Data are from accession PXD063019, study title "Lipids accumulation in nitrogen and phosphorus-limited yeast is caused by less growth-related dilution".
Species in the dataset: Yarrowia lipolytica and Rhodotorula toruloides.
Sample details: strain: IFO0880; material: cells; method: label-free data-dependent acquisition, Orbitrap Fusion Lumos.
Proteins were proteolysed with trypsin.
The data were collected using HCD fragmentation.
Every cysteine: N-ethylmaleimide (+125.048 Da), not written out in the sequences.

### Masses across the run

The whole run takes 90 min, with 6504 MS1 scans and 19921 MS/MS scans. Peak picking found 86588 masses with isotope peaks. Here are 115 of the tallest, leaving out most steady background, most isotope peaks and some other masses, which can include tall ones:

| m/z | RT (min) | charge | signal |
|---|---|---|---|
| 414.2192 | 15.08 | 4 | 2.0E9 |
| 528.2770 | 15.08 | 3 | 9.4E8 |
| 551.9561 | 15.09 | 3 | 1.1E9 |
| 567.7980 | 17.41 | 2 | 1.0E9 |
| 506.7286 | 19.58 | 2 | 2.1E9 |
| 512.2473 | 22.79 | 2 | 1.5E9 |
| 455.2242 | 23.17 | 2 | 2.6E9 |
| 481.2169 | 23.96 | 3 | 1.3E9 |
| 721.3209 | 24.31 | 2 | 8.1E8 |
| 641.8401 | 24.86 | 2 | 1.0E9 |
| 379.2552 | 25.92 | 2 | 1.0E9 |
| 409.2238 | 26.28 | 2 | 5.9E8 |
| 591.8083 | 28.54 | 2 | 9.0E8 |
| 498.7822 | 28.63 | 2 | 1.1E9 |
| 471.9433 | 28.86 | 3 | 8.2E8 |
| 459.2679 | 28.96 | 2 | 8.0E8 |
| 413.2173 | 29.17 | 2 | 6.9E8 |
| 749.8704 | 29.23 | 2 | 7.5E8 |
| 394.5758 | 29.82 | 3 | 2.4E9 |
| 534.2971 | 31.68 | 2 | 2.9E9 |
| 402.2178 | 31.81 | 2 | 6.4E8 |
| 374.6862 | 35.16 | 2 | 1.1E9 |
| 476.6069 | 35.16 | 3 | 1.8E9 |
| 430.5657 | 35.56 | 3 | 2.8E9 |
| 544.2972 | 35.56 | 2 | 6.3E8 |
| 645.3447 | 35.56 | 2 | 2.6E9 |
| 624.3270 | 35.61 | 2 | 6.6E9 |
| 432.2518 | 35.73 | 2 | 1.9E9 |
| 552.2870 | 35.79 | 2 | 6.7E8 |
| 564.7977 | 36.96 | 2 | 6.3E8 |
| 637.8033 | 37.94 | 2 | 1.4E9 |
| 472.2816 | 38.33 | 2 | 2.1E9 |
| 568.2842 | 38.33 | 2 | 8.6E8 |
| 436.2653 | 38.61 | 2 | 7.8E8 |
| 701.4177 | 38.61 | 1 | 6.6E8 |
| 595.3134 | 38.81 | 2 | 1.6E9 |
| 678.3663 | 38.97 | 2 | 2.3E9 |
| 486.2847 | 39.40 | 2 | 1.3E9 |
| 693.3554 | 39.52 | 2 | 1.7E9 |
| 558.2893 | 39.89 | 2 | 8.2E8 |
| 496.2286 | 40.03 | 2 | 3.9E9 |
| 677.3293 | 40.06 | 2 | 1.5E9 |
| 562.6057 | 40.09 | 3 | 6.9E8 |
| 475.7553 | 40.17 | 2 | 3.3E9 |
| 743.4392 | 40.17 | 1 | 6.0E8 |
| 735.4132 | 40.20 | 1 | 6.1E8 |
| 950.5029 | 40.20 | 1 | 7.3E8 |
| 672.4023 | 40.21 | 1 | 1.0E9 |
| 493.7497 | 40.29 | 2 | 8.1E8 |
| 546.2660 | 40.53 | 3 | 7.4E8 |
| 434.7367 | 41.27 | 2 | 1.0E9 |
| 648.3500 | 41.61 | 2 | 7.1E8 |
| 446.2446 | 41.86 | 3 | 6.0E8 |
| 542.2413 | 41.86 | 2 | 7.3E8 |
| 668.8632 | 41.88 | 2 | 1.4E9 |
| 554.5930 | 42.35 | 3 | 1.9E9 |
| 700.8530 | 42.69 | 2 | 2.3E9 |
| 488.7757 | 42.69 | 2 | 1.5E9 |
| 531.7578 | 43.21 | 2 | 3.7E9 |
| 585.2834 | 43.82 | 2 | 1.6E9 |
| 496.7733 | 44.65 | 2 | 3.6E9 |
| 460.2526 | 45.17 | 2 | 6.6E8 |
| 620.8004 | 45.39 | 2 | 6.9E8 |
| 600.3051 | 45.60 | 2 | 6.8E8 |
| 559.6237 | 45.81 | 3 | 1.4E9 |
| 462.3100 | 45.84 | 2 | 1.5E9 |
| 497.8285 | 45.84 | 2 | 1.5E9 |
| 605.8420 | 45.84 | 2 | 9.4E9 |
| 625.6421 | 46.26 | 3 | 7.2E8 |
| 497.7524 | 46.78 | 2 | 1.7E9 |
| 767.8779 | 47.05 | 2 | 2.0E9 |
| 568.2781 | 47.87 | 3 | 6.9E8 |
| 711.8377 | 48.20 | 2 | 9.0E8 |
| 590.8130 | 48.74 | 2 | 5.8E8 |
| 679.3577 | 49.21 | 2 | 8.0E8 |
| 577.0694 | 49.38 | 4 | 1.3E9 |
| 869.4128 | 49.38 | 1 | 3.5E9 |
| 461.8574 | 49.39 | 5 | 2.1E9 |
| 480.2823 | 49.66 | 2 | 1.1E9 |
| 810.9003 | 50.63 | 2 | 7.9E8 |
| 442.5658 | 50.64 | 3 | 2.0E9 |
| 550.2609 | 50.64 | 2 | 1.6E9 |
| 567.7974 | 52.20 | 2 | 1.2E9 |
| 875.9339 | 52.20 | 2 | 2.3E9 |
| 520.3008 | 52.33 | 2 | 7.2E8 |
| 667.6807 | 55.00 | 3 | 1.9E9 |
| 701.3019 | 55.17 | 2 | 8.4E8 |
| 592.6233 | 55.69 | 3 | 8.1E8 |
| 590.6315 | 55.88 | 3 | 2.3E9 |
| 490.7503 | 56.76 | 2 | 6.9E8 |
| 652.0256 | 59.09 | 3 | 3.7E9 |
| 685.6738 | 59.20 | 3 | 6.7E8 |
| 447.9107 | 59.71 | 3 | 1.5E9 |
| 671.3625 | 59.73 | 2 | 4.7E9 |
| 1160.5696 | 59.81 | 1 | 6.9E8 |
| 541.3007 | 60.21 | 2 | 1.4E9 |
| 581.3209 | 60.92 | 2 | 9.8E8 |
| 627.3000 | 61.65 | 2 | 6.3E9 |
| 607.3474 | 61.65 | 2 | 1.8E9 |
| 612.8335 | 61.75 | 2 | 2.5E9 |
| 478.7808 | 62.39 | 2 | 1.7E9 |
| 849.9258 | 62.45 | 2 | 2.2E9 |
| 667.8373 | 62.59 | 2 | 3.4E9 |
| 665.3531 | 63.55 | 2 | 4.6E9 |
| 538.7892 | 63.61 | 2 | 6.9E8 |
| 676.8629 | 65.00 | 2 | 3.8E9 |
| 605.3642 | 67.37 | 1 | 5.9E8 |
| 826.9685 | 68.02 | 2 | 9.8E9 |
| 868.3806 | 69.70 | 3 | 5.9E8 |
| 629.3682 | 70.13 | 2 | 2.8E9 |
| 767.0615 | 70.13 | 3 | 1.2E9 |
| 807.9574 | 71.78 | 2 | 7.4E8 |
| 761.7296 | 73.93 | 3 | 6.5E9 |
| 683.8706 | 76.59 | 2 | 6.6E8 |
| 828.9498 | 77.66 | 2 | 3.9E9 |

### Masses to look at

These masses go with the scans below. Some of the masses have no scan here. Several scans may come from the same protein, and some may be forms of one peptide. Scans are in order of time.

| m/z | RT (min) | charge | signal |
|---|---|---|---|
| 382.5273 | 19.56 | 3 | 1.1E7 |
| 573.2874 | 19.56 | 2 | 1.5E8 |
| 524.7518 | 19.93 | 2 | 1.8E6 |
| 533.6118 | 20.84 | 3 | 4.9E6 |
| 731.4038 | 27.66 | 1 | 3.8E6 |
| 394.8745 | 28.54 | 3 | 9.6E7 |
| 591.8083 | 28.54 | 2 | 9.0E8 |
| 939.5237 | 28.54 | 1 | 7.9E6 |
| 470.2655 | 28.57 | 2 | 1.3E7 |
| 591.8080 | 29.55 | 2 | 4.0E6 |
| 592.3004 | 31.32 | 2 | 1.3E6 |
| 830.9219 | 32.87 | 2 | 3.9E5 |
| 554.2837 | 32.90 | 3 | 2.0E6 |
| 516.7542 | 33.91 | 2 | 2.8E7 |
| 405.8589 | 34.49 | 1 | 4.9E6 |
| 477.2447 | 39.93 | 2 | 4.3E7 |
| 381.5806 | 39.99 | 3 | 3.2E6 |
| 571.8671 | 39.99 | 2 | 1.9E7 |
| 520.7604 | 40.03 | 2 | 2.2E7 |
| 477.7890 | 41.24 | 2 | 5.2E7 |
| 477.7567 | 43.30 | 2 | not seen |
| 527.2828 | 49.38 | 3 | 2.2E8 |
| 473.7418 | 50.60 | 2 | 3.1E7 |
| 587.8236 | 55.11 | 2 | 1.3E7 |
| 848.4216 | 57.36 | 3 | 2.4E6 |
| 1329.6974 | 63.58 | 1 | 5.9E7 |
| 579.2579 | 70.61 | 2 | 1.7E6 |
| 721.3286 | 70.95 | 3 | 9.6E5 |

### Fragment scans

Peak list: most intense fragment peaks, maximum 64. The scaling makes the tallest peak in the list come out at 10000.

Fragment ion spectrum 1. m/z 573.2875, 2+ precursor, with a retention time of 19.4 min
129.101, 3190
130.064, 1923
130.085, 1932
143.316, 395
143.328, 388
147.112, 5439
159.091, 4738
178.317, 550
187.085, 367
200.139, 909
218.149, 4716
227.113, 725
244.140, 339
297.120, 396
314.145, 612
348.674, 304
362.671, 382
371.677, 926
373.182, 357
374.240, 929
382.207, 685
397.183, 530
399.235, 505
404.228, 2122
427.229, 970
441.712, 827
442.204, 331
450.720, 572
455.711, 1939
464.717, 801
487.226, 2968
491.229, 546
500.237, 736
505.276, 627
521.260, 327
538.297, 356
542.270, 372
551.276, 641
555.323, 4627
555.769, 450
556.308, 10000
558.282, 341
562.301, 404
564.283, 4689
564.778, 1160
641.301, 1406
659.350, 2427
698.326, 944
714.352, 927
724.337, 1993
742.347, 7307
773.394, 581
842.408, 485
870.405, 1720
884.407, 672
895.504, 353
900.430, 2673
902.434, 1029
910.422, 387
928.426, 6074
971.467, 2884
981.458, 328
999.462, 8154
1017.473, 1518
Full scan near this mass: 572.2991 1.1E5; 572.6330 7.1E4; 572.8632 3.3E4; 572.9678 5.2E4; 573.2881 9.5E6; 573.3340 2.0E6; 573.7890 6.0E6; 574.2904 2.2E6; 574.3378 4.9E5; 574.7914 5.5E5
Ions assigned:
* 147.112 = y1
* 218.149 = y2
* 404.228 = y3
* 505.276 = y4
* 562.301 = y5
* 659.350 = y6
* 773.394 = y7
* 902.434 = y8
* 244.140 = b2
* 373.182 = b3
* 487.226 = b4
* 641.301 = b6
* 742.347 = b7
* 371.677 = b7 2+
* 928.426 = b8
* 464.717 = b8 2+
* 999.462 = b9
* 500.237 = b9 2+
* 129.101 = y1-H2O
* 130.085 = y1-NH3
* 200.139 = y2-H2O
* 521.260 = y9-NH3 2+
* 227.113 = b2-NH3
* 724.337 = b7-H2O
* 362.671 = b7-H2O 2+
* 910.422 = b8-H2O
* 455.711 = b8-H2O 2+
* 981.458 = b9-H2O
* 491.229 = b9-H2O 2+
* 714.352 = a7
* 900.430 = a8
* 971.467 = a9
* 564.283 = prec-H2O 2+
* 564.778 = prec-NH3 2+
* 159.091 = immonium W
Best hit: SRENPGTWAK
Assignment confidence: almost certain, 99%
Next best: none
Source protein: Hypoxia induced protein conserved region-domain containing protein (FGENESH: predicted gene_3.285, A0A0K3CAR5)

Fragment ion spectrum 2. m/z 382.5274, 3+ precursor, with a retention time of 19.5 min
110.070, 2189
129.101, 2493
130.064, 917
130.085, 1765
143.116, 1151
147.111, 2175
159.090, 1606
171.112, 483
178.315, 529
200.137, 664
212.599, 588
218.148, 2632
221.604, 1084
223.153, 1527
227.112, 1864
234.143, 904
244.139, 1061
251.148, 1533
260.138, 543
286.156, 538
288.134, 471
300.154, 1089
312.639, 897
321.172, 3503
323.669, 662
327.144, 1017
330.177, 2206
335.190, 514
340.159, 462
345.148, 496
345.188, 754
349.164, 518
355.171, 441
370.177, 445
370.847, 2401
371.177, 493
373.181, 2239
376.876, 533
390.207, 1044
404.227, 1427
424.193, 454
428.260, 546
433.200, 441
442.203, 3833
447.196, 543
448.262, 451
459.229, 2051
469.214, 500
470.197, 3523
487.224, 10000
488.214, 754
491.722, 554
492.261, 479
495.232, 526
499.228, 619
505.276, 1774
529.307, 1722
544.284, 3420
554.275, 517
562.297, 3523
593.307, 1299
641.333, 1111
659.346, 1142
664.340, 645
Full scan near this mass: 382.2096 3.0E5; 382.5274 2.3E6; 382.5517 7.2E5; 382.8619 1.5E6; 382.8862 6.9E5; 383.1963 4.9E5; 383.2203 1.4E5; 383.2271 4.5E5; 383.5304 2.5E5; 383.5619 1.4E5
The same neutral mass as scan 1, in a different charge state and at about the same time. Shared peaks include scan 1's b3, b4, y1, y2, y3, y4, y5 and y6.
Ions assigned:
* 147.111 = y1
* 218.148 = y2
* 404.227 = y3
* 505.276 = y4
* 562.297 = y5
* 659.346 = y6
* 330.177 = y6 2+
* 244.139 = b2
* 373.181 = b3
* 487.224 = b4
* 129.101 = y1-H2O
* 130.085 = y1-NH3
* 200.137 = y2-H2O
* 544.284 = y5-H2O
* 641.333 = y6-H2O
* 321.172 = y6-H2O 2+
* 227.112 = b2-NH3
* 355.171 = b3-H2O
* 469.214 = b4-H2O
* 470.197 = b4-NH3
* 312.639 = b6-NH3 2+
* 491.722 = b9-NH3 2+
* 345.188 = a3
* 459.229 = a4
* 260.138 = int(TW-CO)
* 288.134 = int(TW)
* 442.203 = int(PGTW)
* 159.090 = immonium W
Best hit: SRENPGTWAK
Assignment confidence: almost certain, 99%
Next best: none
Source protein: Hypoxia induced protein conserved region-domain containing protein (FGENESH: predicted gene_3.285, A0A0K3CAR5)

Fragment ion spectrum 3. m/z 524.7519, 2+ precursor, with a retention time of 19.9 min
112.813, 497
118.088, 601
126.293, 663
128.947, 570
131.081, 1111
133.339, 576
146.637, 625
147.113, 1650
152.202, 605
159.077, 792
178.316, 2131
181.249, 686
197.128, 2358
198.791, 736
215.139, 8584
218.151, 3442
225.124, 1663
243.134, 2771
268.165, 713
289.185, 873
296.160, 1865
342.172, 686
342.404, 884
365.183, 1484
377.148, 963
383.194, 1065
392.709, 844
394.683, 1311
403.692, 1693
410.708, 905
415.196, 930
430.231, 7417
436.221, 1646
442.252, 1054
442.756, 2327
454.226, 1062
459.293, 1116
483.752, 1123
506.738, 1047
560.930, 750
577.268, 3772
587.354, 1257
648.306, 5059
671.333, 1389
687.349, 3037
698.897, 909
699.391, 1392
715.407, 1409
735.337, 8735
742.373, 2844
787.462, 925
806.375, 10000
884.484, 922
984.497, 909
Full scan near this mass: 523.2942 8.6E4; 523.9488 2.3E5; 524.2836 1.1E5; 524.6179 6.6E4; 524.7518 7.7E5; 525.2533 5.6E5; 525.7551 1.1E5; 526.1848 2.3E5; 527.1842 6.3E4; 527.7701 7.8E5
Ions assigned:
* 147.113 = y1
* 218.151 = y2
* 430.231 = y4
* 577.268 = y5
* 648.306 = y6
* 735.337 = y7
* 806.375 = y8
* 403.692 = y8 2+
* 243.134 = b2
* 742.373 = y8-CH4SO
* 394.683 = y8-H2O 2+
* 225.124 = b2-H2O
* 296.160 = b3-H2O
* 383.194 = b4-H2O
* 215.139 = a2
* 131.081 = int(AS-CO)
* 159.077 = int(AS)
* 377.148 = int(ASAM(+15.99))
Best hit: ELASAM(+15.99)PDAK
Assignment confidence: almost certain, 99%
Next best: none
Source protein: Alpha/Beta hydrolase fold (AAT19DRAFT_12513, A0A2T0AGH7)

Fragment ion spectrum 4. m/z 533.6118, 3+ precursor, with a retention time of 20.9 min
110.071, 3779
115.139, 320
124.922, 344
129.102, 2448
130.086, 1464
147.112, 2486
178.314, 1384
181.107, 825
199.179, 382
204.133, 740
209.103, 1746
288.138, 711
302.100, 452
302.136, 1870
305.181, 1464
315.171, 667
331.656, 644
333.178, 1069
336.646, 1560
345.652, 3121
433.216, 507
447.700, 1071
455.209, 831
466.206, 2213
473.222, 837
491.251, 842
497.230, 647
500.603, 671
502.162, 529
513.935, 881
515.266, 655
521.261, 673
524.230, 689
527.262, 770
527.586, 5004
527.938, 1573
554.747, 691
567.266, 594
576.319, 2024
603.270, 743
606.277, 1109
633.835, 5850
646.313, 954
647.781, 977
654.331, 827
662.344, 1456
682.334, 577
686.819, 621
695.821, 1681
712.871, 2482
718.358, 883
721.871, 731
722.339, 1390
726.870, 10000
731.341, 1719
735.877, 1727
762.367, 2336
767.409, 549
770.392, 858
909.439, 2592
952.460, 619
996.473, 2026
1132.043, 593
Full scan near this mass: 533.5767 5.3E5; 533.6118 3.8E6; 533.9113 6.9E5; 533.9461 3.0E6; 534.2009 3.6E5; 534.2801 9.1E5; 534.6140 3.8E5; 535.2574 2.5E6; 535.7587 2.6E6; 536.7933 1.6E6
Ions assigned:
* 147.112 = y1
* 333.178 = y3
* 721.871 = y14 2+
* 654.331 = b7
* 767.409 = b8
* 576.319 = b11 2+
* 633.835 = b12 2+
* 662.344 = b13 2+
* 726.870 = b14 2+
* 129.102 = y1-H2O
* 130.086 = y1-NH3
* 315.171 = y3-H2O
* 712.871 = y14-H2O 2+
* 718.358 = b14-NH3 2+
* 527.938 = prec-NH3 3+
* 302.100 = int(DGE)
Best hit: RPSQGGALLRDDGEK
Assignment confidence: highly likely, 90%
Next best: none
Source protein: BY PROTMAP: gi|342321239|gb|EGU13173.1| Proteophosphoglycan ppg4 [Rhodotorula glutinis ATCC 204091] (FGENESH: predicted gene_9.483, A0A0K3CQ34)

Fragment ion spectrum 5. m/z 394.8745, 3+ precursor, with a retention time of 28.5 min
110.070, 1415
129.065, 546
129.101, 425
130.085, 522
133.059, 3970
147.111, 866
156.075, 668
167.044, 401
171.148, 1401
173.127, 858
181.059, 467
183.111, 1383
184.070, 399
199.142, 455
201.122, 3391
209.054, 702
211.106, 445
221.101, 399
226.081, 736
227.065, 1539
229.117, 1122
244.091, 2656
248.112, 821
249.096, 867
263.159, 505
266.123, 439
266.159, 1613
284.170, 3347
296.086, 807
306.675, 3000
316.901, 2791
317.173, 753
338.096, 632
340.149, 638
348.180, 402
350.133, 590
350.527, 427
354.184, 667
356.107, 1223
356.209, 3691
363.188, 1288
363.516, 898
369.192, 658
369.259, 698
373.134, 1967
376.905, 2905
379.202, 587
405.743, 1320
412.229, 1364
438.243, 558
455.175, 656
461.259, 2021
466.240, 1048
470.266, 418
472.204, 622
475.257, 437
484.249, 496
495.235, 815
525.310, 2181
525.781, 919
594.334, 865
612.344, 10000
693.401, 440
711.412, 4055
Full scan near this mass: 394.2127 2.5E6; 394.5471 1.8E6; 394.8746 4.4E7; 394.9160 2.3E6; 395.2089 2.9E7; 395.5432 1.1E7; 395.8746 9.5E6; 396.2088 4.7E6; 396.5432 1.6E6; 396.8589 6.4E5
Ions assigned:
* 147.111 = y1
* 284.170 = y2
* 412.229 = y3
* 525.310 = y4
* 263.159 = y4 2+
* 612.344 = y5
* 306.675 = y5 2+
* 711.412 = y6
* 356.209 = y6 2+
* 405.743 = y7 2+
* 470.266 = y8 2+
* 244.091 = b2
* 373.134 = b3
* 472.204 = b4
* 129.101 = y1-H2O
* 130.085 = y1-NH3
* 266.159 = y2-H2O
* 594.334 = y5-H2O
* 693.401 = y6-H2O
* 461.259 = y8-H2O 2+
* 525.781 = y9-NH3 2+
* 226.081 = b2-H2O
* 227.065 = b2-NH3
* 356.107 = b3-NH3
* 455.175 = b4-NH3
* 171.148 = int(VV-CO)
* 173.127 = int(SL-CO)
* 183.111 = int(SL-H2O)
* 199.142 = int(VV)
* 201.122 = int(SL)
* 211.106 = int(EV-H2O)
* 229.117 = int(EV)
* 266.123 = int(QH)
* 466.240 = int(SLQH)
* 110.070 = immonium H
Best hit: DQEVVSLQHK
Assignment confidence: almost certain, 99%
Next best: none
Source protein: Tropomyosin (AAT19DRAFT_8733, A0A2T0AI24)

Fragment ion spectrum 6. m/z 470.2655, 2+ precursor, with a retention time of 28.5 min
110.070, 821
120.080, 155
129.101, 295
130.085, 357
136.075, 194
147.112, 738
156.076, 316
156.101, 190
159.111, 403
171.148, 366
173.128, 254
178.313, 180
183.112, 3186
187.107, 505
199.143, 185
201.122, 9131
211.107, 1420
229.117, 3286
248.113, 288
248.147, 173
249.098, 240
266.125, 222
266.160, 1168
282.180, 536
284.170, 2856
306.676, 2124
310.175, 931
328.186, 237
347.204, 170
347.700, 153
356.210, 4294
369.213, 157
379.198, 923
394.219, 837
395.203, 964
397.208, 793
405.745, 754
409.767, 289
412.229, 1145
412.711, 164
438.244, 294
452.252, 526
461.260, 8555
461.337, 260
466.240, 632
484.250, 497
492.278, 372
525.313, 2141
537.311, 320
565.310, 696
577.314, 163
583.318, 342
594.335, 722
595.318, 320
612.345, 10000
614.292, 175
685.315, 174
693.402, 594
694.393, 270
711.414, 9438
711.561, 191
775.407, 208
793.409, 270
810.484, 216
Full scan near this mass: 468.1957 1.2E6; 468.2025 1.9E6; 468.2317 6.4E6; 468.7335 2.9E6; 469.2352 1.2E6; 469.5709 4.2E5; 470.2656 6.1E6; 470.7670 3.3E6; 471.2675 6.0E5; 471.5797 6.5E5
Compared with scan 5, the neutral mass is about 243.09 Da lighter. The two peak together, so the shorter may have broken off the longer in the ion source. Recurring here: that scan's y2, y3, y4, y5, y5 2+, y6, y6 2+ and y7 2+. Shifted by that mass: scan 5's b4 to 229.117 (b2 here).
Ions assigned:
* 147.112 = y1
* 284.170 = y2
* 412.229 = y3
* 525.313 = y4
* 612.345 = y5
* 306.676 = y5 2+
* 711.414 = y6
* 356.210 = y6 2+
* 810.484 = y7
* 405.745 = y7 2+
* 229.117 = b2
* 328.186 = b3
* 397.208 = b7 2+
* 129.101 = y1-H2O
* 130.085 = y1-NH3
* 266.160 = y2-H2O
* 394.219 = y3-H2O
* 395.203 = y3-NH3
* 594.335 = y5-H2O
* 595.318 = y5-NH3
* 693.402 = y6-H2O
* 694.393 = y6-NH3
* 347.204 = y6-H2O 2+
* 347.700 = y6-NH3 2+
* 211.107 = b2-H2O
* 310.175 = b3-H2O
* 775.407 = b7-H2O
* 201.122 = a2
* 461.260 = prec-H2O 2+
* 159.111 = int(VS-CO)
* 171.148 = int(VV-CO)
* 187.107 = int(VS)
* 199.143 = int(VV)
* 266.125 = int(QH)
* 466.240 = int(SLQH)
* 110.070 = immonium H
Best hit: EVVSLQHK
Assignment confidence: almost certain, 99%
Next best: none
Source protein: Tropomyosin (AAT19DRAFT_8733, A0A2T0AI24)

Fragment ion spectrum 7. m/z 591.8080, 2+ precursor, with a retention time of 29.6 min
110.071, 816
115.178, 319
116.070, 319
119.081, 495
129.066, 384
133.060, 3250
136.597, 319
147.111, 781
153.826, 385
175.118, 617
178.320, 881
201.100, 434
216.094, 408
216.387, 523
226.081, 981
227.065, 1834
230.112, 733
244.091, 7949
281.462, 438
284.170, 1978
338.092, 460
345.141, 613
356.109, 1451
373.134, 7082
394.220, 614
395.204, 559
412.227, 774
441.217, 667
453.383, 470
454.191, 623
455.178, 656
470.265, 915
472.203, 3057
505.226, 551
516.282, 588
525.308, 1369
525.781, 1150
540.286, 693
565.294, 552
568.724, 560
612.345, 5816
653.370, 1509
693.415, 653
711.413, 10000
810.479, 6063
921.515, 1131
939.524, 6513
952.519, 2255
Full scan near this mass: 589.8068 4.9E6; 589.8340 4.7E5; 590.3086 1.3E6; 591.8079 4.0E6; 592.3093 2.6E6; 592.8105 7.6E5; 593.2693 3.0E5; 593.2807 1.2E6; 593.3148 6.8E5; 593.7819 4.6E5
The same neutral mass as scan 5, at another charge. The peaks in common include that scan's b4, y1, y2, y3, y4, y5, y6 and y8 2+.
Ions assigned:
* 147.111 = y1
* 284.170 = y2
* 412.227 = y3
* 525.308 = y4
* 612.345 = y5
* 711.413 = y6
* 810.479 = y7
* 939.524 = y8
* 470.265 = y8 2+
* 244.091 = b2
* 373.134 = b3
* 472.203 = b4
* 394.220 = y3-H2O
* 395.204 = y3-NH3
* 921.515 = y8-H2O
* 525.781 = y9-NH3 2+
* 226.081 = b2-H2O
* 227.065 = b2-NH3
* 356.109 = b3-NH3
* 454.191 = b4-H2O
* 455.178 = b4-NH3
* 216.094 = a2
* 345.141 = a3
* 110.071 = immonium H
Best hit: DQEVVSLQHK
Assignment confidence: almost certain, 99%
Next best: none
Source protein: Tropomyosin (AAT19DRAFT_8733, A0A2T0AI24)

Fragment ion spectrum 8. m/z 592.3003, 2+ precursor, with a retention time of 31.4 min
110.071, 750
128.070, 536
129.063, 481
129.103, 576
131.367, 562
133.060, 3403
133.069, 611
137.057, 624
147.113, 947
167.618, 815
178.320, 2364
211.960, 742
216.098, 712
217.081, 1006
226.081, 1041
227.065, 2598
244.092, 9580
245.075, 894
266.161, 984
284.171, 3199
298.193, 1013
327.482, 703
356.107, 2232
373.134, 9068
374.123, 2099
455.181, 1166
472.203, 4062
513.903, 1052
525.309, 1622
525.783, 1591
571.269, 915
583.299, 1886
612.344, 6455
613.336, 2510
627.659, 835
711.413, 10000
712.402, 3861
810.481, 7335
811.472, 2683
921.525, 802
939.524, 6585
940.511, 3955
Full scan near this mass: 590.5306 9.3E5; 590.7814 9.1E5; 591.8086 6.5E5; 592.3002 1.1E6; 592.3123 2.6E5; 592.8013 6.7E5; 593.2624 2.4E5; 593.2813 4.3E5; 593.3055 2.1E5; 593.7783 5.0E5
Ions assigned:
* 147.113 = y1
* 284.171 = y2
* 613.336 = y5
* 712.402 = y6
* 811.472 = y7
* 940.511 = y8
* 244.092 = b2
* 373.134 = b3
* 472.203 = b4
* 571.269 = b5
* 129.103 = y1-H2O
* 266.161 = y2-H2O
* 525.783 = y9-H2O 2+
* 226.081 = b2-H2O
* 227.065 = b2-NH3
* 356.107 = b3-NH3
* 455.181 = b4-NH3
* 216.098 = a2
* 583.299 = prec-H2O 2+
* 110.071 = immonium H
Best hit: DQEVVSLQ(+0.98)HK
Assignment confidence: about even, 45%
Next best: DQEVVSLQHK as its M+1 isotope (less likely, 35%)
Source protein: Tropomyosin (AAT19DRAFT_8733, A0A2T0AI24), if the peptide is right

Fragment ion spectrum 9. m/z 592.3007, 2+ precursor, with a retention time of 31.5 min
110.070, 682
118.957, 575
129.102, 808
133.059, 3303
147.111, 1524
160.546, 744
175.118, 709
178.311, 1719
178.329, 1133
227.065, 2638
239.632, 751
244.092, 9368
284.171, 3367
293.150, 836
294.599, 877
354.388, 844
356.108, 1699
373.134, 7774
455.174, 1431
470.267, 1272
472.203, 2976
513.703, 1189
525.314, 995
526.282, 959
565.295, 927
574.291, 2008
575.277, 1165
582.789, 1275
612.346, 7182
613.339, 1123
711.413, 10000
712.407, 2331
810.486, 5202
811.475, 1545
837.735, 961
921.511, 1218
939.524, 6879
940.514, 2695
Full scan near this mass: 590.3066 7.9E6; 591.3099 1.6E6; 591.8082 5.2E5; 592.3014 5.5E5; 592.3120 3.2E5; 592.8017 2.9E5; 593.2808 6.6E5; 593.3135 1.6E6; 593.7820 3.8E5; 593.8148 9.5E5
Ions assigned:
* 147.111 = y1
* 284.171 = y2
* 525.314 = y4
* 612.346 = y5
* 711.413 = y6
* 810.486 = y7
* 939.524 = y8
* 470.267 = y8 2+
* 244.092 = b2
* 373.134 = b3
* 472.203 = b4
* 129.102 = y1-H2O
* 921.511 = y8-H2O
* 227.065 = b2-NH3
* 356.108 = b3-NH3
* 455.174 = b4-NH3
* 110.070 = immonium H
Best hit: DQEVVSLQHK as its M+1 isotope
Assignment confidence: highly likely, 90%
Next best: none
Source protein: Tropomyosin (AAT19DRAFT_8733, A0A2T0AI24)

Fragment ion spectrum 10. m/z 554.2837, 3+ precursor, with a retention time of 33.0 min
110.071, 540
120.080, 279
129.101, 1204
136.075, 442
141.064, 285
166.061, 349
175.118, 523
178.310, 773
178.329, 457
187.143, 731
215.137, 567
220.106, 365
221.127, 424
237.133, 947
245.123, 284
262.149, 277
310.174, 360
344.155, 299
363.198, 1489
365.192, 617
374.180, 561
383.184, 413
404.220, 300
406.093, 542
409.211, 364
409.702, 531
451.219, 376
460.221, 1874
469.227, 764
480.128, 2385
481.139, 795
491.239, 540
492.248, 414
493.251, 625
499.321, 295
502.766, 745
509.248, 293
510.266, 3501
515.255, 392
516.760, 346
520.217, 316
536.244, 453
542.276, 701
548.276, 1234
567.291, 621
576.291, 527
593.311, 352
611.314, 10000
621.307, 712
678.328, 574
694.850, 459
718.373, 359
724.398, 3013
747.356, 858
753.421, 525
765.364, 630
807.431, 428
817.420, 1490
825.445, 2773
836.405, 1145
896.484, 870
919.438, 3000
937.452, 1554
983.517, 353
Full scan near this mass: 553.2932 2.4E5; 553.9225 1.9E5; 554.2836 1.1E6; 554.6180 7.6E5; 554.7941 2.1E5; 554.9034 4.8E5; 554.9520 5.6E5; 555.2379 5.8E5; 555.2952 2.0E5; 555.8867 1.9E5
Ions assigned:
* 175.118 = y1
* 262.149 = y2
* 363.198 = y3
* 510.266 = y4
* 611.314 = y5
* 724.398 = y6
* 825.445 = y7
* 896.484 = y8
* 983.517 = y9
* 237.133 = b2
* 365.192 = b3
* 493.251 = b4
* 621.307 = b5
* 678.328 = b6
* 765.364 = b7
* 383.184 = b7 2+
* 836.405 = b8
* 937.452 = b9
* 469.227 = b9 2+
* 576.291 = b11 2+
* 245.123 = y2-NH3
* 492.248 = y4-H2O
* 593.311 = y5-H2O
* 807.431 = y7-H2O
* 404.220 = y7-H2O 2+
* 747.356 = b7-H2O
* 374.180 = b7-H2O 2+
* 409.702 = b8-H2O 2+
* 919.438 = b9-H2O
* 460.221 = b9-H2O 2+
* 516.760 = b10-H2O 2+
* 567.291 = b11-H2O 2+
* 548.276 = prec-H2O 3+
* 187.143 = int(TI-CO)
* 215.137 = int(TI)
* 344.155 = int(QGSA)
* 110.071 = immonium H
* 120.080 = immonium F
Best hit: VHQQQGSATITFTSR
Assignment confidence: almost certain, 99%
Next best: none
Source protein: Dolichyl-diphosphooligosaccharide--protein glycosyltransferase subunit 1 (FGENESH: predicted gene_3.69, A0A0K3CAT3)

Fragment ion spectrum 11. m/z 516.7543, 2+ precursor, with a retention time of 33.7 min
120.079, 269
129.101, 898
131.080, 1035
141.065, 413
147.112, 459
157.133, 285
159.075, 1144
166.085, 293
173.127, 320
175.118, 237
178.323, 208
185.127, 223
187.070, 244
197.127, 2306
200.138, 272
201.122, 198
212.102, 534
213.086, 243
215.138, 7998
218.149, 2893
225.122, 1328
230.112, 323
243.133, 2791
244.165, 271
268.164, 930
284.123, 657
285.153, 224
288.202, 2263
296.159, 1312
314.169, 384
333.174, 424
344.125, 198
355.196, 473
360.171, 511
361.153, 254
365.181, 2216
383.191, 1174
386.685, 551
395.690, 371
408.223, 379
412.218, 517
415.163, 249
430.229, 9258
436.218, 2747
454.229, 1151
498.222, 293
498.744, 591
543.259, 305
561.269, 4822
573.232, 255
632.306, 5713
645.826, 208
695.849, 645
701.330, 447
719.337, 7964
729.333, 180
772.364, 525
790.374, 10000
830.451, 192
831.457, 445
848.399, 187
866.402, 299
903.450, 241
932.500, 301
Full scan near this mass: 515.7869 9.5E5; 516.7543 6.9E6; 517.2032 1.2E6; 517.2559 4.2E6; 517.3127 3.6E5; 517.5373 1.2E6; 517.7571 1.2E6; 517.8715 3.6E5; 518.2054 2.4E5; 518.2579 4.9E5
Compared with scan 3, this peptide measures about 16.00 Da lighter. The peaks in common include that scan's b2, y1, y2 and y4. Shifted by that mass, divided by the ion's charge: scan 3's y5 to 561.269, y6 to 632.306, y7 to 719.337, y8 to 790.374, y8 2+ to 395.690.
Ions assigned:
* 147.112 = y1
* 218.149 = y2
* 333.174 = y3
* 430.229 = y4
* 561.269 = y5
* 632.306 = y6
* 719.337 = y7
* 360.171 = y7 2+
* 790.374 = y8
* 395.690 = y8 2+
* 903.450 = y9
* 243.133 = b2
* 314.169 = b3
* 129.101 = y1-H2O
* 200.138 = y2-H2O
* 201.122 = y2-NH3
* 412.218 = y4-H2O
* 543.259 = y5-H2O
* 701.330 = y7-H2O
* 772.364 = y8-H2O
* 386.685 = y8-H2O 2+
* 225.122 = b2-H2O
* 296.159 = b3-H2O
* 383.191 = b4-H2O
* 454.229 = b5-H2O
* 215.138 = a2
* 131.080 = int(AS-CO)
* 141.065 = int(AS-H2O)
* 157.133 = int(LA-CO)
* 159.075 = int(AS)
* 185.127 = int(LA)
* 187.070 = int(DA)
* 212.102 = int(ASA-H2O)
* 213.086 = int(PD)
* 230.112 = int(ASA)
* 284.123 = int(PDA)
* 344.125 = int(MPD)
* 361.153 = int(ASAM)
* 415.163 = int(AMPD)
Best hit: ELASAMPDAK
Assignment confidence: almost certain, 99%
Next best: none
Source protein: Alpha/Beta hydrolase fold (AAT19DRAFT_12513, A0A2T0AGH7)

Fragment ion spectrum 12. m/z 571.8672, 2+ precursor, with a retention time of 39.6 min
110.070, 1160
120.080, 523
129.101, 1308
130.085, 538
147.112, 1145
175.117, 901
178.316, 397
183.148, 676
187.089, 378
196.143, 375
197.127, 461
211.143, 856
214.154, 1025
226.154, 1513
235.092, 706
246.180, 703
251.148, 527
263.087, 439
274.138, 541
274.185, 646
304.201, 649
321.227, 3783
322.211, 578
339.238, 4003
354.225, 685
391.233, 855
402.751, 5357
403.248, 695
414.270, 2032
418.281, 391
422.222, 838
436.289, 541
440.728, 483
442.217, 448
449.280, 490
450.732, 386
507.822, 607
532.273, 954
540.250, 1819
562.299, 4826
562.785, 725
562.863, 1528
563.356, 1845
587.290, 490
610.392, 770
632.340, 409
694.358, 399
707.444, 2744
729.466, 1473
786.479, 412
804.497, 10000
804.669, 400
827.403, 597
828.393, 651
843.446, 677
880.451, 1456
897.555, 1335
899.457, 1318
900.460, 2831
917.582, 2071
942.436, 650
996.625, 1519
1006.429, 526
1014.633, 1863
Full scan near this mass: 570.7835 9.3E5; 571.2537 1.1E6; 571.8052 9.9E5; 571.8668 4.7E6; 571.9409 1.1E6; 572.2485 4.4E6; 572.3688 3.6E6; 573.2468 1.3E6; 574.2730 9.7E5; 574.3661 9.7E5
Ions assigned:
* 147.112 = y1
* 246.180 = y2
* 414.270 = y4
* 610.392 = y6
* 707.444 = y7
* 354.225 = y7 2+
* 804.497 = y8
* 402.751 = y8 2+
* 917.582 = y9
* 1014.633 = y10
* 507.822 = y10 2+
* 226.154 = b2
* 339.238 = b3
* 436.289 = b4
* 729.466 = b7
* 897.555 = b9
* 449.280 = b9 2+
* 996.625 = b10
* 129.101 = y1-H2O
* 130.085 = y1-NH3
* 321.227 = b3-H2O
* 322.211 = b3-NH3
* 418.281 = b4-H2O
* 562.863 = prec-H2O 2+
* 563.356 = prec-NH3 2+
* 183.148 = int(PL-CO)
* 197.127 = int(PV)
* 211.143 = int(PL)
* 391.233 = int(PPPV)
Best hit: KPLPPPVPAVK
Assignment confidence: almost certain, 99%
Next best: none
Source protein: a variant or close relative of fructose-bisphosphate aldolase (FGENESH: predicted gene_7.294, A0A0K3CGG0)

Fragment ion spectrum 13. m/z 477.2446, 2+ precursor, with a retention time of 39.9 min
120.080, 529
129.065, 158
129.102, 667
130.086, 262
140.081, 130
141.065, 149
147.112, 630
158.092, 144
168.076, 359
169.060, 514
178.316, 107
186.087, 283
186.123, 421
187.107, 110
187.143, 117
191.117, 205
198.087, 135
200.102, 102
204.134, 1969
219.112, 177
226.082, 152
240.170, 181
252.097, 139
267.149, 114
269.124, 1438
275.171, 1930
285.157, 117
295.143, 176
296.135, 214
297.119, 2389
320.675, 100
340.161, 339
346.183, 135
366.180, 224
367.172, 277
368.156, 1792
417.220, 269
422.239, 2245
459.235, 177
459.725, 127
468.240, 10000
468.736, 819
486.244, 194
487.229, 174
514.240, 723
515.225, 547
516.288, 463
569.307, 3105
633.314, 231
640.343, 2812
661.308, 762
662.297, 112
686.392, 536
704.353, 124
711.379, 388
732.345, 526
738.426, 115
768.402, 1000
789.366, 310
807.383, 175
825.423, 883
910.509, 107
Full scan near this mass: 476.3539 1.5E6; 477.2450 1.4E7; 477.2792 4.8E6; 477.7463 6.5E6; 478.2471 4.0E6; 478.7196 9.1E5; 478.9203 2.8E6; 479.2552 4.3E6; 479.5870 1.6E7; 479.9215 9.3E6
Ions assigned:
* 147.112 = y1
* 204.134 = y2
* 275.171 = y3
* 422.239 = y4
* 569.307 = y5
* 285.157 = y5 2+
* 640.343 = y6
* 320.675 = y6 2+
* 711.379 = y7
* 768.402 = y8
* 825.423 = y9
* 186.087 = b2
* 807.383 = b9
* 129.102 = y1-H2O
* 130.086 = y1-NH3
* 186.123 = y2-H2O
* 187.107 = y2-NH3
* 168.076 = b2-H2O
* 169.060 = b2-NH3
* 226.082 = b3-NH3
* 296.135 = b4-H2O
* 297.119 = b4-NH3
* 367.172 = b5-H2O
* 368.156 = b5-NH3
* 514.240 = b6-H2O
* 515.225 = b6-NH3
* 661.308 = b7-H2O
* 662.297 = b7-NH3
* 732.345 = b8-H2O
* 789.366 = b9-H2O
* 158.092 = a2
* 468.240 = prec-H2O 2+
* 468.736 = prec-NH3 2+
* 129.065 = int(GA)
* 191.117 = int(AF-CO)
* 200.102 = int(GAA)
* 219.112 = int(AF)
* 267.149 = int(FF-CO)
* 295.143 = int(FF)
* 366.180 = int(AFF)
* 120.080 = immonium F
Best hit: QGGAAFFAGK
Assignment confidence: almost certain, 99%
Next best: none
Source protein: fructose-bisphosphate aldolase (FGENESH: predicted gene_7.294, A0A0K3CGG0)

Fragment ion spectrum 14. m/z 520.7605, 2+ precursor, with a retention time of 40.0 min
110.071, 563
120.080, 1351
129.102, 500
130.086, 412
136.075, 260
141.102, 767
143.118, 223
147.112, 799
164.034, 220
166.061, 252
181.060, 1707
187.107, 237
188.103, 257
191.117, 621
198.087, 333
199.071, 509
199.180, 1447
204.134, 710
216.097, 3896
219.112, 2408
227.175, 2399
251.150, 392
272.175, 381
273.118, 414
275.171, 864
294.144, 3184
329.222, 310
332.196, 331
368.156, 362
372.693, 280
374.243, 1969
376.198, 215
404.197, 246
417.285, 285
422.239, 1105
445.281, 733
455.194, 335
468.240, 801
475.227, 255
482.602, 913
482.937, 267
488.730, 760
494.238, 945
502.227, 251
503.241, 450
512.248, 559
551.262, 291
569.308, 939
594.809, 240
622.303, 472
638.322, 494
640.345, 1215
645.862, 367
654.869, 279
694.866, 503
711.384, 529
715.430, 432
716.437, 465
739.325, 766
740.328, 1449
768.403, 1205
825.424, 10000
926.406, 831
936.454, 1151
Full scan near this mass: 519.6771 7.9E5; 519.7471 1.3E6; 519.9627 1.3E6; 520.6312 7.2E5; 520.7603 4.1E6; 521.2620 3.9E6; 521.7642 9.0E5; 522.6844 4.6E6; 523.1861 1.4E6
Relative to scan 13, this peptide measures about 87.03 Da heavier. Recurring here: that scan's y2, y3, y4, y5, y6, y7, y8 and y9. Moved by the same mass: that scan's b2 to 273.118 (b3 here).
Ions assigned:
* 147.112 = y1
* 204.134 = y2
* 275.171 = y3
* 422.239 = y4
* 569.308 = y5
* 640.345 = y6
* 711.384 = y7
* 768.403 = y8
* 825.424 = y9
* 216.097 = b2
* 273.118 = b3
* 129.102 = y1-H2O
* 130.086 = y1-NH3
* 187.107 = y2-NH3
* 936.454 = y10-NH3
* 198.087 = b2-H2O
* 199.071 = b2-NH3
* 188.103 = a2
* 512.248 = prec-NH3 2+
* 191.117 = int(AF-CO)
* 219.112 = int(AF)
* 120.080 = immonium F
Best hit: SQGGAAFFAGK
Assignment confidence: almost certain, 99%
Next best: none
Source protein: fructose-bisphosphate aldolase (FGENESH: predicted gene_7.294, A0A0K3CGG0)

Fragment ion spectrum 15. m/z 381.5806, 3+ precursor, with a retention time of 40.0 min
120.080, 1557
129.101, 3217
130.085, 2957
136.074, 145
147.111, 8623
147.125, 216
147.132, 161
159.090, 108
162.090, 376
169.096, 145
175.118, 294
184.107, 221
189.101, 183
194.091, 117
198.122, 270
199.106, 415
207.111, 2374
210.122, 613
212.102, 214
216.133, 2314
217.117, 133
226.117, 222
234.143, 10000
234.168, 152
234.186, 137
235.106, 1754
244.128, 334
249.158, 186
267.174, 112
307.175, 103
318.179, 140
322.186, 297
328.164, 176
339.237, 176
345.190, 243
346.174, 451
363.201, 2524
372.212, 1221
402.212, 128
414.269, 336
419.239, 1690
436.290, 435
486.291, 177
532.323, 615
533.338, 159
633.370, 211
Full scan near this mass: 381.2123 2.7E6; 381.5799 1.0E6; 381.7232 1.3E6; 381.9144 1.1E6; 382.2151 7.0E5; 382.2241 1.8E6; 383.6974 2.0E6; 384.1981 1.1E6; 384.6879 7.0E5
The same neutral mass as scan 12, at another charge and at about the same time. Recurring here: scan 12's b3, b4, y1 and y4.
Ions assigned:
* 147.111 = y1
* 414.269 = y4
* 339.237 = b3
* 436.290 = b4
* 533.338 = b5
* 267.174 = b5 2+
* 129.101 = y1-H2O
* 130.085 = y1-NH3
Best hit: KPLPPPVPAVK
Assignment confidence: almost certain, 98%
Next best: none
Source protein: a variant or close relative of fructose-bisphosphate aldolase (FGENESH: predicted gene_7.294, A0A0K3CGG0)

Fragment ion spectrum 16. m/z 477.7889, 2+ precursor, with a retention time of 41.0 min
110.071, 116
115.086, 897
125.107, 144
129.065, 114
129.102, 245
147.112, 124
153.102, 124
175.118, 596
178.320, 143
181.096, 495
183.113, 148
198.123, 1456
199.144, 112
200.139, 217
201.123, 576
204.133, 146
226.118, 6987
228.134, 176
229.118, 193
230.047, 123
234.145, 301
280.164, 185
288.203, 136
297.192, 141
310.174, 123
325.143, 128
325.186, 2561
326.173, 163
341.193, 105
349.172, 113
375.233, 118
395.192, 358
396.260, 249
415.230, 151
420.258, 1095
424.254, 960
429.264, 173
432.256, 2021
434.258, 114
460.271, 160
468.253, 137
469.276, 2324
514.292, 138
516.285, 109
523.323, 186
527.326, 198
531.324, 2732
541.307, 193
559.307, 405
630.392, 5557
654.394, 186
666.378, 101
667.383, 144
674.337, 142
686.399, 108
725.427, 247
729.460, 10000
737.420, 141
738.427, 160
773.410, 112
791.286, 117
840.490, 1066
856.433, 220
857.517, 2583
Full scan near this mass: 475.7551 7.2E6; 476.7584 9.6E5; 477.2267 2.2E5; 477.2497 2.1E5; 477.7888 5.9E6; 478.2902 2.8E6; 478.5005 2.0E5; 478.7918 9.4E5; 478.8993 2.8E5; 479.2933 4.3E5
Ions assigned:
* 175.118 = y1
* 288.203 = y2
* 375.233 = y3
* 432.256 = y4
* 531.324 = y5
* 630.392 = y6
* 729.460 = y7
* 857.517 = y8
* 429.264 = y8 2+
* 226.118 = b2
* 325.186 = b3
* 424.254 = b4
* 523.323 = b5
* 415.230 = y4-NH3
* 840.490 = y8-NH3
* 420.258 = y8-H2O 2+
* 198.123 = a2
* 297.192 = a3
* 396.260 = a4
* 469.276 = prec-NH3 2+
* 183.113 = int(SL-H2O)
* 199.144 = int(VV)
* 200.139 = int(QV-CO)
* 201.123 = int(SL)
* 228.134 = int(QV)
Best hit: PQVVVGSLR
Assignment confidence: almost certain, 99%
Next best: none
Source protein: fructose-bisphosphate aldolase (FGENESH: predicted gene_7.294, A0A0K3CGG0)

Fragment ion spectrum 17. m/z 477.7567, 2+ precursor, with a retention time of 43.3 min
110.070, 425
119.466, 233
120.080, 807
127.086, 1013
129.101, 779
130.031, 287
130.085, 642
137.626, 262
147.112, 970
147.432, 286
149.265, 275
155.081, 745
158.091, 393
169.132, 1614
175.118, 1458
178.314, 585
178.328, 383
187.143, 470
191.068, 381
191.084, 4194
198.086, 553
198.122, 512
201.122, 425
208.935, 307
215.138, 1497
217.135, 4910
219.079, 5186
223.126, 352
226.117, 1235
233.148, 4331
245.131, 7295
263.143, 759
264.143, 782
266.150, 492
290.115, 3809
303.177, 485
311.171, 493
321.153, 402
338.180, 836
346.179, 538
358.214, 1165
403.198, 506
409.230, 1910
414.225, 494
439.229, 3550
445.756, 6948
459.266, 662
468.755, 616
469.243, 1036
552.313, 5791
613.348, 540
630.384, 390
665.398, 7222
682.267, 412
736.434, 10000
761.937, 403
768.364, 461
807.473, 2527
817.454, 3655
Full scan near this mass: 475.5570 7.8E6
Ions assigned:
* 175.118 = y1
* 338.180 = y2
* 439.229 = y3
* 552.313 = y4
* 665.398 = y5
* 736.434 = y6
* 807.473 = y7
* 219.079 = b2
* 290.115 = b3
* 403.198 = b4
* 158.091 = y1-NH3
* 321.153 = y2-NH3
* 155.081 = b2-CH4SO
* 226.117 = b3-CH4SO
* 191.084 = a2
* 445.756 = prec-CH4SO 2+
* 468.755 = prec-H2O 2+
* 469.243 = prec-NH3 2+
* 187.143 = int(LT-CO)
* 215.138 = int(LT)
Best hit: M(+15.99)AALLTYR
Assignment confidence: almost certain, 99%
Next best: none
Source protein: Alpha/Beta hydrolase fold (AAT19DRAFT_12513, A0A2T0AGH7)

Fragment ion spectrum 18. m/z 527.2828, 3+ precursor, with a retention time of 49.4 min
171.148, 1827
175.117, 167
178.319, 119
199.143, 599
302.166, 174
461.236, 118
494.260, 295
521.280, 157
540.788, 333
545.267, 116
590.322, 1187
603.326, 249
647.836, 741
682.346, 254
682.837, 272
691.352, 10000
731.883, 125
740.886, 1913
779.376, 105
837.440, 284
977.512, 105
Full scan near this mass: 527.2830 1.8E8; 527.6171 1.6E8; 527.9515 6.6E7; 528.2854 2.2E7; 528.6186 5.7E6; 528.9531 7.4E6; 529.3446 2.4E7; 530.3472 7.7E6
Ions assigned: nothing assigned
Best hit: not identified

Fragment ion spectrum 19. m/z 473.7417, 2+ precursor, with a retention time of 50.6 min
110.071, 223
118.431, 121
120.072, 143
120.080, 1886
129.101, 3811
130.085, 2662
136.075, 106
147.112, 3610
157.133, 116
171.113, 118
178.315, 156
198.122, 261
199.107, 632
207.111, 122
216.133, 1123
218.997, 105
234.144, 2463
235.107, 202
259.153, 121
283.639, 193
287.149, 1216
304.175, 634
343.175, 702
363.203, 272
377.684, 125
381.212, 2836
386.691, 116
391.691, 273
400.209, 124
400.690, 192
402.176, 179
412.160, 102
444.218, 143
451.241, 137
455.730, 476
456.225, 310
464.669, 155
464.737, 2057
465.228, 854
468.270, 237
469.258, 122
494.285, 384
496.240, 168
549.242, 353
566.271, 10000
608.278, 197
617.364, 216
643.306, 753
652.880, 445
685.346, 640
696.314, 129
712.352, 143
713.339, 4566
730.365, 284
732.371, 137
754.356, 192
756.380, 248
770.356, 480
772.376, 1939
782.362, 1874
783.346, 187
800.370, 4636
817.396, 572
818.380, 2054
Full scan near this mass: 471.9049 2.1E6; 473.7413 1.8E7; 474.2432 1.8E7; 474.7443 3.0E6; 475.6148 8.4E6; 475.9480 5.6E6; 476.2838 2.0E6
Ions assigned:
* 147.112 = y1
* 234.144 = y2
* 381.212 = y3
* 496.240 = y4
* 643.306 = y5
* 400.209 = y6 2+
* 304.175 = b2
* 451.241 = b3
* 566.271 = b4
* 283.639 = b4 2+
* 713.339 = b5
* 800.370 = b6
* 400.690 = b6 2+
* 129.101 = y1-H2O
* 130.085 = y1-NH3
* 216.133 = y2-H2O
* 363.203 = y3-H2O
* 287.149 = b2-NH3
* 549.242 = b4-NH3
* 696.314 = b5-NH3
* 782.362 = b6-H2O
* 783.346 = b6-NH3
* 685.346 = a5
* 772.376 = a6
* 464.737 = prec-H2O 2+
* 465.228 = prec-NH3 2+
* 207.111 = int(FS-CO)
* 235.107 = int(FS)
* 120.080 = immonium F
Best hit: FRFDFSK
Assignment confidence: almost certain, 99%
Next best: none
Source protein: tRNA (guanine(37)-N1)-methyltransferase (FGENESH: predicted gene_9.475, A0A0K3CK22)

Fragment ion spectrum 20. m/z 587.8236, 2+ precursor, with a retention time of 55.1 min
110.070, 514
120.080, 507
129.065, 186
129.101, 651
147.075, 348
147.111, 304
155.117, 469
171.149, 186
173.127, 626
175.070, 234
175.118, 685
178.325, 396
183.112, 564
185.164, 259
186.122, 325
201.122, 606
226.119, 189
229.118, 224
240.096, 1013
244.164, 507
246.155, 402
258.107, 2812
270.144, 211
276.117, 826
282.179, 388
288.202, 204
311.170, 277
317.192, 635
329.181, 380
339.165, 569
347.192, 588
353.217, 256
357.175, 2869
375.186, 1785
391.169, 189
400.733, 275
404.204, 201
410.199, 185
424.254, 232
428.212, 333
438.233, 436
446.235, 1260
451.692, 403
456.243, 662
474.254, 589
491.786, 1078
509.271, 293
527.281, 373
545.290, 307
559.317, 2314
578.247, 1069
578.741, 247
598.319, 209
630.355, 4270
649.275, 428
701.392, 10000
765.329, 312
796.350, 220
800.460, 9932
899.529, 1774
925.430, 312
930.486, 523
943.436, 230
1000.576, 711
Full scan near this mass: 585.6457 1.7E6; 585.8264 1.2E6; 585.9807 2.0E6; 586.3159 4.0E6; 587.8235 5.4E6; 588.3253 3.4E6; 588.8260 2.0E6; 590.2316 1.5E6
Ions assigned:
* 175.118 = y1
* 246.155 = y2
* 317.192 = y3
* 446.235 = y4
* 559.317 = y5
* 630.355 = y6
* 701.392 = y7
* 800.460 = y8
* 400.733 = y8 2+
* 899.529 = y9
* 1000.576 = y10
* 175.070 = b2
* 276.117 = b3
* 375.186 = b4
* 474.254 = b5
* 545.290 = b6
* 491.786 = y10-H2O 2+
* 258.107 = b3-H2O
* 357.175 = b4-H2O
* 456.243 = b5-H2O
* 527.281 = b6-H2O
* 598.319 = b7-H2O
* 147.075 = a2
* 347.192 = a4
* 173.127 = int(TV-CO)
* 183.112 = int(TV-H2O)
* 201.122 = int(TV)
Best hit: SSTVVAALEAAR
Assignment confidence: almost certain, 99%
Next best: none
Source protein: fructose-bisphosphate aldolase (FGENESH: predicted gene_7.294, A0A0K3CGG0)

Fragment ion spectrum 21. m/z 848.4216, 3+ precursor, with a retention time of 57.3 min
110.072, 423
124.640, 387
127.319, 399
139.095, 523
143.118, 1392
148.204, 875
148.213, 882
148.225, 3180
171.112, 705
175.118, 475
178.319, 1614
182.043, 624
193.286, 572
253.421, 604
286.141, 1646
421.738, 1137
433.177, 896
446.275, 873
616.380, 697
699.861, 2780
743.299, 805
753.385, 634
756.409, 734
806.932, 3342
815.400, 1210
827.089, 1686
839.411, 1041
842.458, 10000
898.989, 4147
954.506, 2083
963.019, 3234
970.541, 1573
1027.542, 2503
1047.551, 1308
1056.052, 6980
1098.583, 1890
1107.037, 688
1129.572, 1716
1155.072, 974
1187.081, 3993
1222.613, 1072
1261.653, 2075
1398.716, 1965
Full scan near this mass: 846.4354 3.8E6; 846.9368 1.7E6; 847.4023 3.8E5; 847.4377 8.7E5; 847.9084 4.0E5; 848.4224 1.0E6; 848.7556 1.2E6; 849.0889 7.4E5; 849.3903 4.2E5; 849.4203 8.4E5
Ions assigned:
* 175.118 = y1
* 446.275 = y4
* 616.380 = y6
* 421.738 = y8 2+
* 970.541 = y9
* 1098.583 = y10
* 1261.653 = y11
* 1398.716 = y12
* 699.861 = y12 2+
* 756.409 = y13 2+
* 806.932 = y14 2+
* 898.989 = y16 2+
* 963.019 = y17 2+
* 1027.542 = y18 2+
* 1056.052 = y19 2+
* 1129.572 = y20 2+
* 753.385 = y20 3+
* 1187.081 = y21 2+
* 1222.613 = y22 2+
* 815.400 = y22 3+
* 171.112 = b2
* 286.141 = b3
* 433.177 = b4
* 954.506 = y17-NH3 2+
* 1047.551 = y19-NH3 2+
* 143.118 = a2
* 827.089 = prec-CH4SO 3+
* 110.072 = immonium H
Best hit: VADM(+15.99)GEQLATIHYQQPEAVASIR
Assignment confidence: almost certain, 99%
Next best: none
Source protein: Dolichyl-diphosphooligosaccharide--protein glycosyltransferase subunit 1 (FGENESH: predicted gene_3.69, A0A0K3CAT3)

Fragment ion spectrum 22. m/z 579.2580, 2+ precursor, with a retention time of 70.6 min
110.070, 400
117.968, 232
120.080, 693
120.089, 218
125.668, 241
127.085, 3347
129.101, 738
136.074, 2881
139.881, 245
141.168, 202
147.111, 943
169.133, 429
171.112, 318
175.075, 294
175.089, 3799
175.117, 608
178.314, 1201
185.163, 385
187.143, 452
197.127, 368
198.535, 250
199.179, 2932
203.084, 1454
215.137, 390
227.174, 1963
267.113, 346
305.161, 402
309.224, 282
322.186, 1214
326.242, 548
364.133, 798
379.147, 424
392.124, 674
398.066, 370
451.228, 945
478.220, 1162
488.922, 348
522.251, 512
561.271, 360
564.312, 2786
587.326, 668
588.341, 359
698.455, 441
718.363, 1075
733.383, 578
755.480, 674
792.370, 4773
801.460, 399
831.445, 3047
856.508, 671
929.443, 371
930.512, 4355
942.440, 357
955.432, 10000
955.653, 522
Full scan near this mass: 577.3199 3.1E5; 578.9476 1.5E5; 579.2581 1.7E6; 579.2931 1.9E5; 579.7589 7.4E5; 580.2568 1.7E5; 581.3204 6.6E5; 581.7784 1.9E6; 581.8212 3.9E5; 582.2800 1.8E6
Ions assigned:
* 175.117 = y1
* 322.186 = y2
* 451.228 = y3
* 564.312 = y4
* 792.370 = y5
* 955.432 = y6
* 478.220 = y6 2+
* 203.084 = b2
* 305.161 = y2-NH3
* 175.089 = a2
* 364.133 = int(YC-CO)
* 392.124 = int(YC)
* 120.080 = immonium F
* 136.074 = immonium Y
Best hit: AMYCLEFR
Assignment confidence: almost certain, 98%
Next best: none
Source protein: tRNA (guanine(37)-N1)-methyltransferase (FGENESH: predicted gene_9.475, A0A0K3CK22)

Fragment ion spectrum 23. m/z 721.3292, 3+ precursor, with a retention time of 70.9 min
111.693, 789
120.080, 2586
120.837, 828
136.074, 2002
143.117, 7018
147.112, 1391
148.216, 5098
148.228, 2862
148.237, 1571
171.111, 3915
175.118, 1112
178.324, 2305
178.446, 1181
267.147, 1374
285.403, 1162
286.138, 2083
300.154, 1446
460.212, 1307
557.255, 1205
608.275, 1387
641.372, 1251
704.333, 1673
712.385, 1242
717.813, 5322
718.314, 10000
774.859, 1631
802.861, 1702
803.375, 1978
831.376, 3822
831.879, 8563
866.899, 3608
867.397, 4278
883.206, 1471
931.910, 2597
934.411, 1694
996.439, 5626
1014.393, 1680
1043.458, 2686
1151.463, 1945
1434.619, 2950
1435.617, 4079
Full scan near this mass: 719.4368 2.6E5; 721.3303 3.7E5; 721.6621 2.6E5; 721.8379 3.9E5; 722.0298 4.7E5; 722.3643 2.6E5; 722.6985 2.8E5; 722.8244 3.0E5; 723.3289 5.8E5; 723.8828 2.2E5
Ions assigned:
* 147.112 = y1
* 1014.393 = y6
* 1151.463 = y7
* 1434.619 = y10
* 717.813 = y10 2+
* 802.861 = y12 2+
* 831.376 = y13 2+
* 866.899 = y14 2+
* 171.111 = b2
* 300.154 = b3
* 557.255 = b6
* 143.117 = a2
* 120.080 = immonium F
* 136.074 = immonium Y
* 718.314 = y10 2+ isotope
* 831.879 = y13 2+ isotope
* 867.397 = y14 2+ isotope
* 1435.617 = y10 isotope
Best hit: AVEEAGGLPSVHCYCFTK as its M+1 isotope
Assignment confidence: almost certain, 99%
Next best: none
Source protein: tRNA (guanine(37)-N1)-methyltransferase (FGENESH: predicted gene_9.475, A0A0K3CK22)

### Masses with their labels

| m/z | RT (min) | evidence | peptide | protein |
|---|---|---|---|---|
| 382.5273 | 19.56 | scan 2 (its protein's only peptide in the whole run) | SRENPGTWAK | Hypoxia induced protein conserved region-domain containing protein (A0A0K3CAR5) (rests on one peptide) |
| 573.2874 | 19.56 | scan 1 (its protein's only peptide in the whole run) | SRENPGTWAK | Hypoxia induced protein conserved region-domain containing protein (A0A0K3CAR5) (rests on one peptide) |
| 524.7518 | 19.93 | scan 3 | ELASAM(+15.99)PDAK | Alpha/Beta hydrolase fold (A0A2T0AGH7) |
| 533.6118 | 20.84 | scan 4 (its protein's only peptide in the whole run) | RPSQGGALLRDDGEK | BY PROTMAP: gi|342321239|gb|EGU13173.1| Proteophosphoglycan ppg4 [Rhodotorula glutinis ATCC 204091] (A0A0K3CQ34) (rests on one peptide) |
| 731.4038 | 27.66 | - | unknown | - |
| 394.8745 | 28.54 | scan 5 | DQEVVSLQHK | Tropomyosin (A0A2T0AI24) |
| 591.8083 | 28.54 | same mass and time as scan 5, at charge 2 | DQEVVSLQHK | Tropomyosin (A0A2T0AI24) |
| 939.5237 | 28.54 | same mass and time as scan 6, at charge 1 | EVVSLQHK | Tropomyosin (A0A2T0AI24) |
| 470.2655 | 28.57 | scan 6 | EVVSLQHK | Tropomyosin (A0A2T0AI24) |
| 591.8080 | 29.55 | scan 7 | DQEVVSLQHK | Tropomyosin (A0A2T0AI24) |
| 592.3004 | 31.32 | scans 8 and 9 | DQEVVSLQHK as its M+1 isotope | Tropomyosin (A0A2T0AI24) |
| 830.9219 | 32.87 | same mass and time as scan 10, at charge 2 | VHQQQGSATITFTSR | Dolichyl-diphosphooligosaccharide--protein glycosyltransferase subunit 1 (A0A0K3CAT3) |
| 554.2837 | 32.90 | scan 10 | VHQQQGSATITFTSR | Dolichyl-diphosphooligosaccharide--protein glycosyltransferase subunit 1 (A0A0K3CAT3) |
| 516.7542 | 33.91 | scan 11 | ELASAMPDAK | Alpha/Beta hydrolase fold (A0A2T0AGH7) |
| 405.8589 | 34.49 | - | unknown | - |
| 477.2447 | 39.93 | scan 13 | QGGAAFFAGK | fructose-bisphosphate aldolase (A0A0K3CGG0) |
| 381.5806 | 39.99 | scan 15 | KPLPPPVPAVK | a variant or close relative of fructose-bisphosphate aldolase (A0A0K3CGG0) |
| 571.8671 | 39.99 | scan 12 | KPLPPPVPAVK | a variant or close relative of fructose-bisphosphate aldolase (A0A0K3CGG0) |
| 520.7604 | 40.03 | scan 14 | SQGGAAFFAGK | fructose-bisphosphate aldolase (A0A0K3CGG0) |
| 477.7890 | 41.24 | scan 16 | PQVVVGSLR | fructose-bisphosphate aldolase (A0A0K3CGG0) |
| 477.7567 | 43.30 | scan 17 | M(+15.99)AALLTYR | Alpha/Beta hydrolase fold (A0A2T0AGH7) |
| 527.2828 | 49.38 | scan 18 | unknown | - |
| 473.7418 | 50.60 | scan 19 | FRFDFSK | tRNA (guanine(37)-N1)-methyltransferase (A0A0K3CK22) |
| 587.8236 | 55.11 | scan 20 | SSTVVAALEAAR | fructose-bisphosphate aldolase (A0A0K3CGG0) |
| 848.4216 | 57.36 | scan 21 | VADM(+15.99)GEQLATIHYQQPEAVASIR | Dolichyl-diphosphooligosaccharide--protein glycosyltransferase subunit 1 (A0A0K3CAT3) |
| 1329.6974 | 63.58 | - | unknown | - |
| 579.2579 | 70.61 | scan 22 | AMYCLEFR | tRNA (guanine(37)-N1)-methyltransferase (A0A0K3CK22) |
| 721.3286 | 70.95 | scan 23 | AVEEAGGLPSVHCYCFTK as its M+1 isotope | tRNA (guanine(37)-N1)-methyltransferase (A0A0K3CK22) |

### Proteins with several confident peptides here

- Scans 3, 11 and 17: 2 peptides of Alpha/Beta hydrolase fold (AAT19DRAFT_12513, A0A2T0AGH7). These scans cover residues 235-242 and 411-420 of its 494 residues.
- Scans 5, 6, 7 and 9: 2 peptides of Tropomyosin (AAT19DRAFT_8733, A0A2T0AI24). These scans cover residues 40-49 of its 161 residues. Scan 8 may belong here too.
- Scans 10 and 21: 2 peptides of Dolichyl-diphosphooligosaccharide--protein glycosyltransferase subunit 1 (FGENESH: predicted gene_3.69, A0A0K3CAT3). These scans cover residues 202-216 and 219-241 of its 515 residues.
- Scans 12, 13, 14, 15, 16 and 20: 5 peptides of fructose-bisphosphate aldolase (FGENESH: predicted gene_7.294, A0A0K3CGG0) or of its close relatives.
- Scans 19, 22 and 23: 3 peptides of tRNA (guanine(37)-N1)-methyltransferase (FGENESH: predicted gene_9.475, A0A0K3CK22). These scans cover residues 188-194, 393-410 and 451-458 of its 465 residues.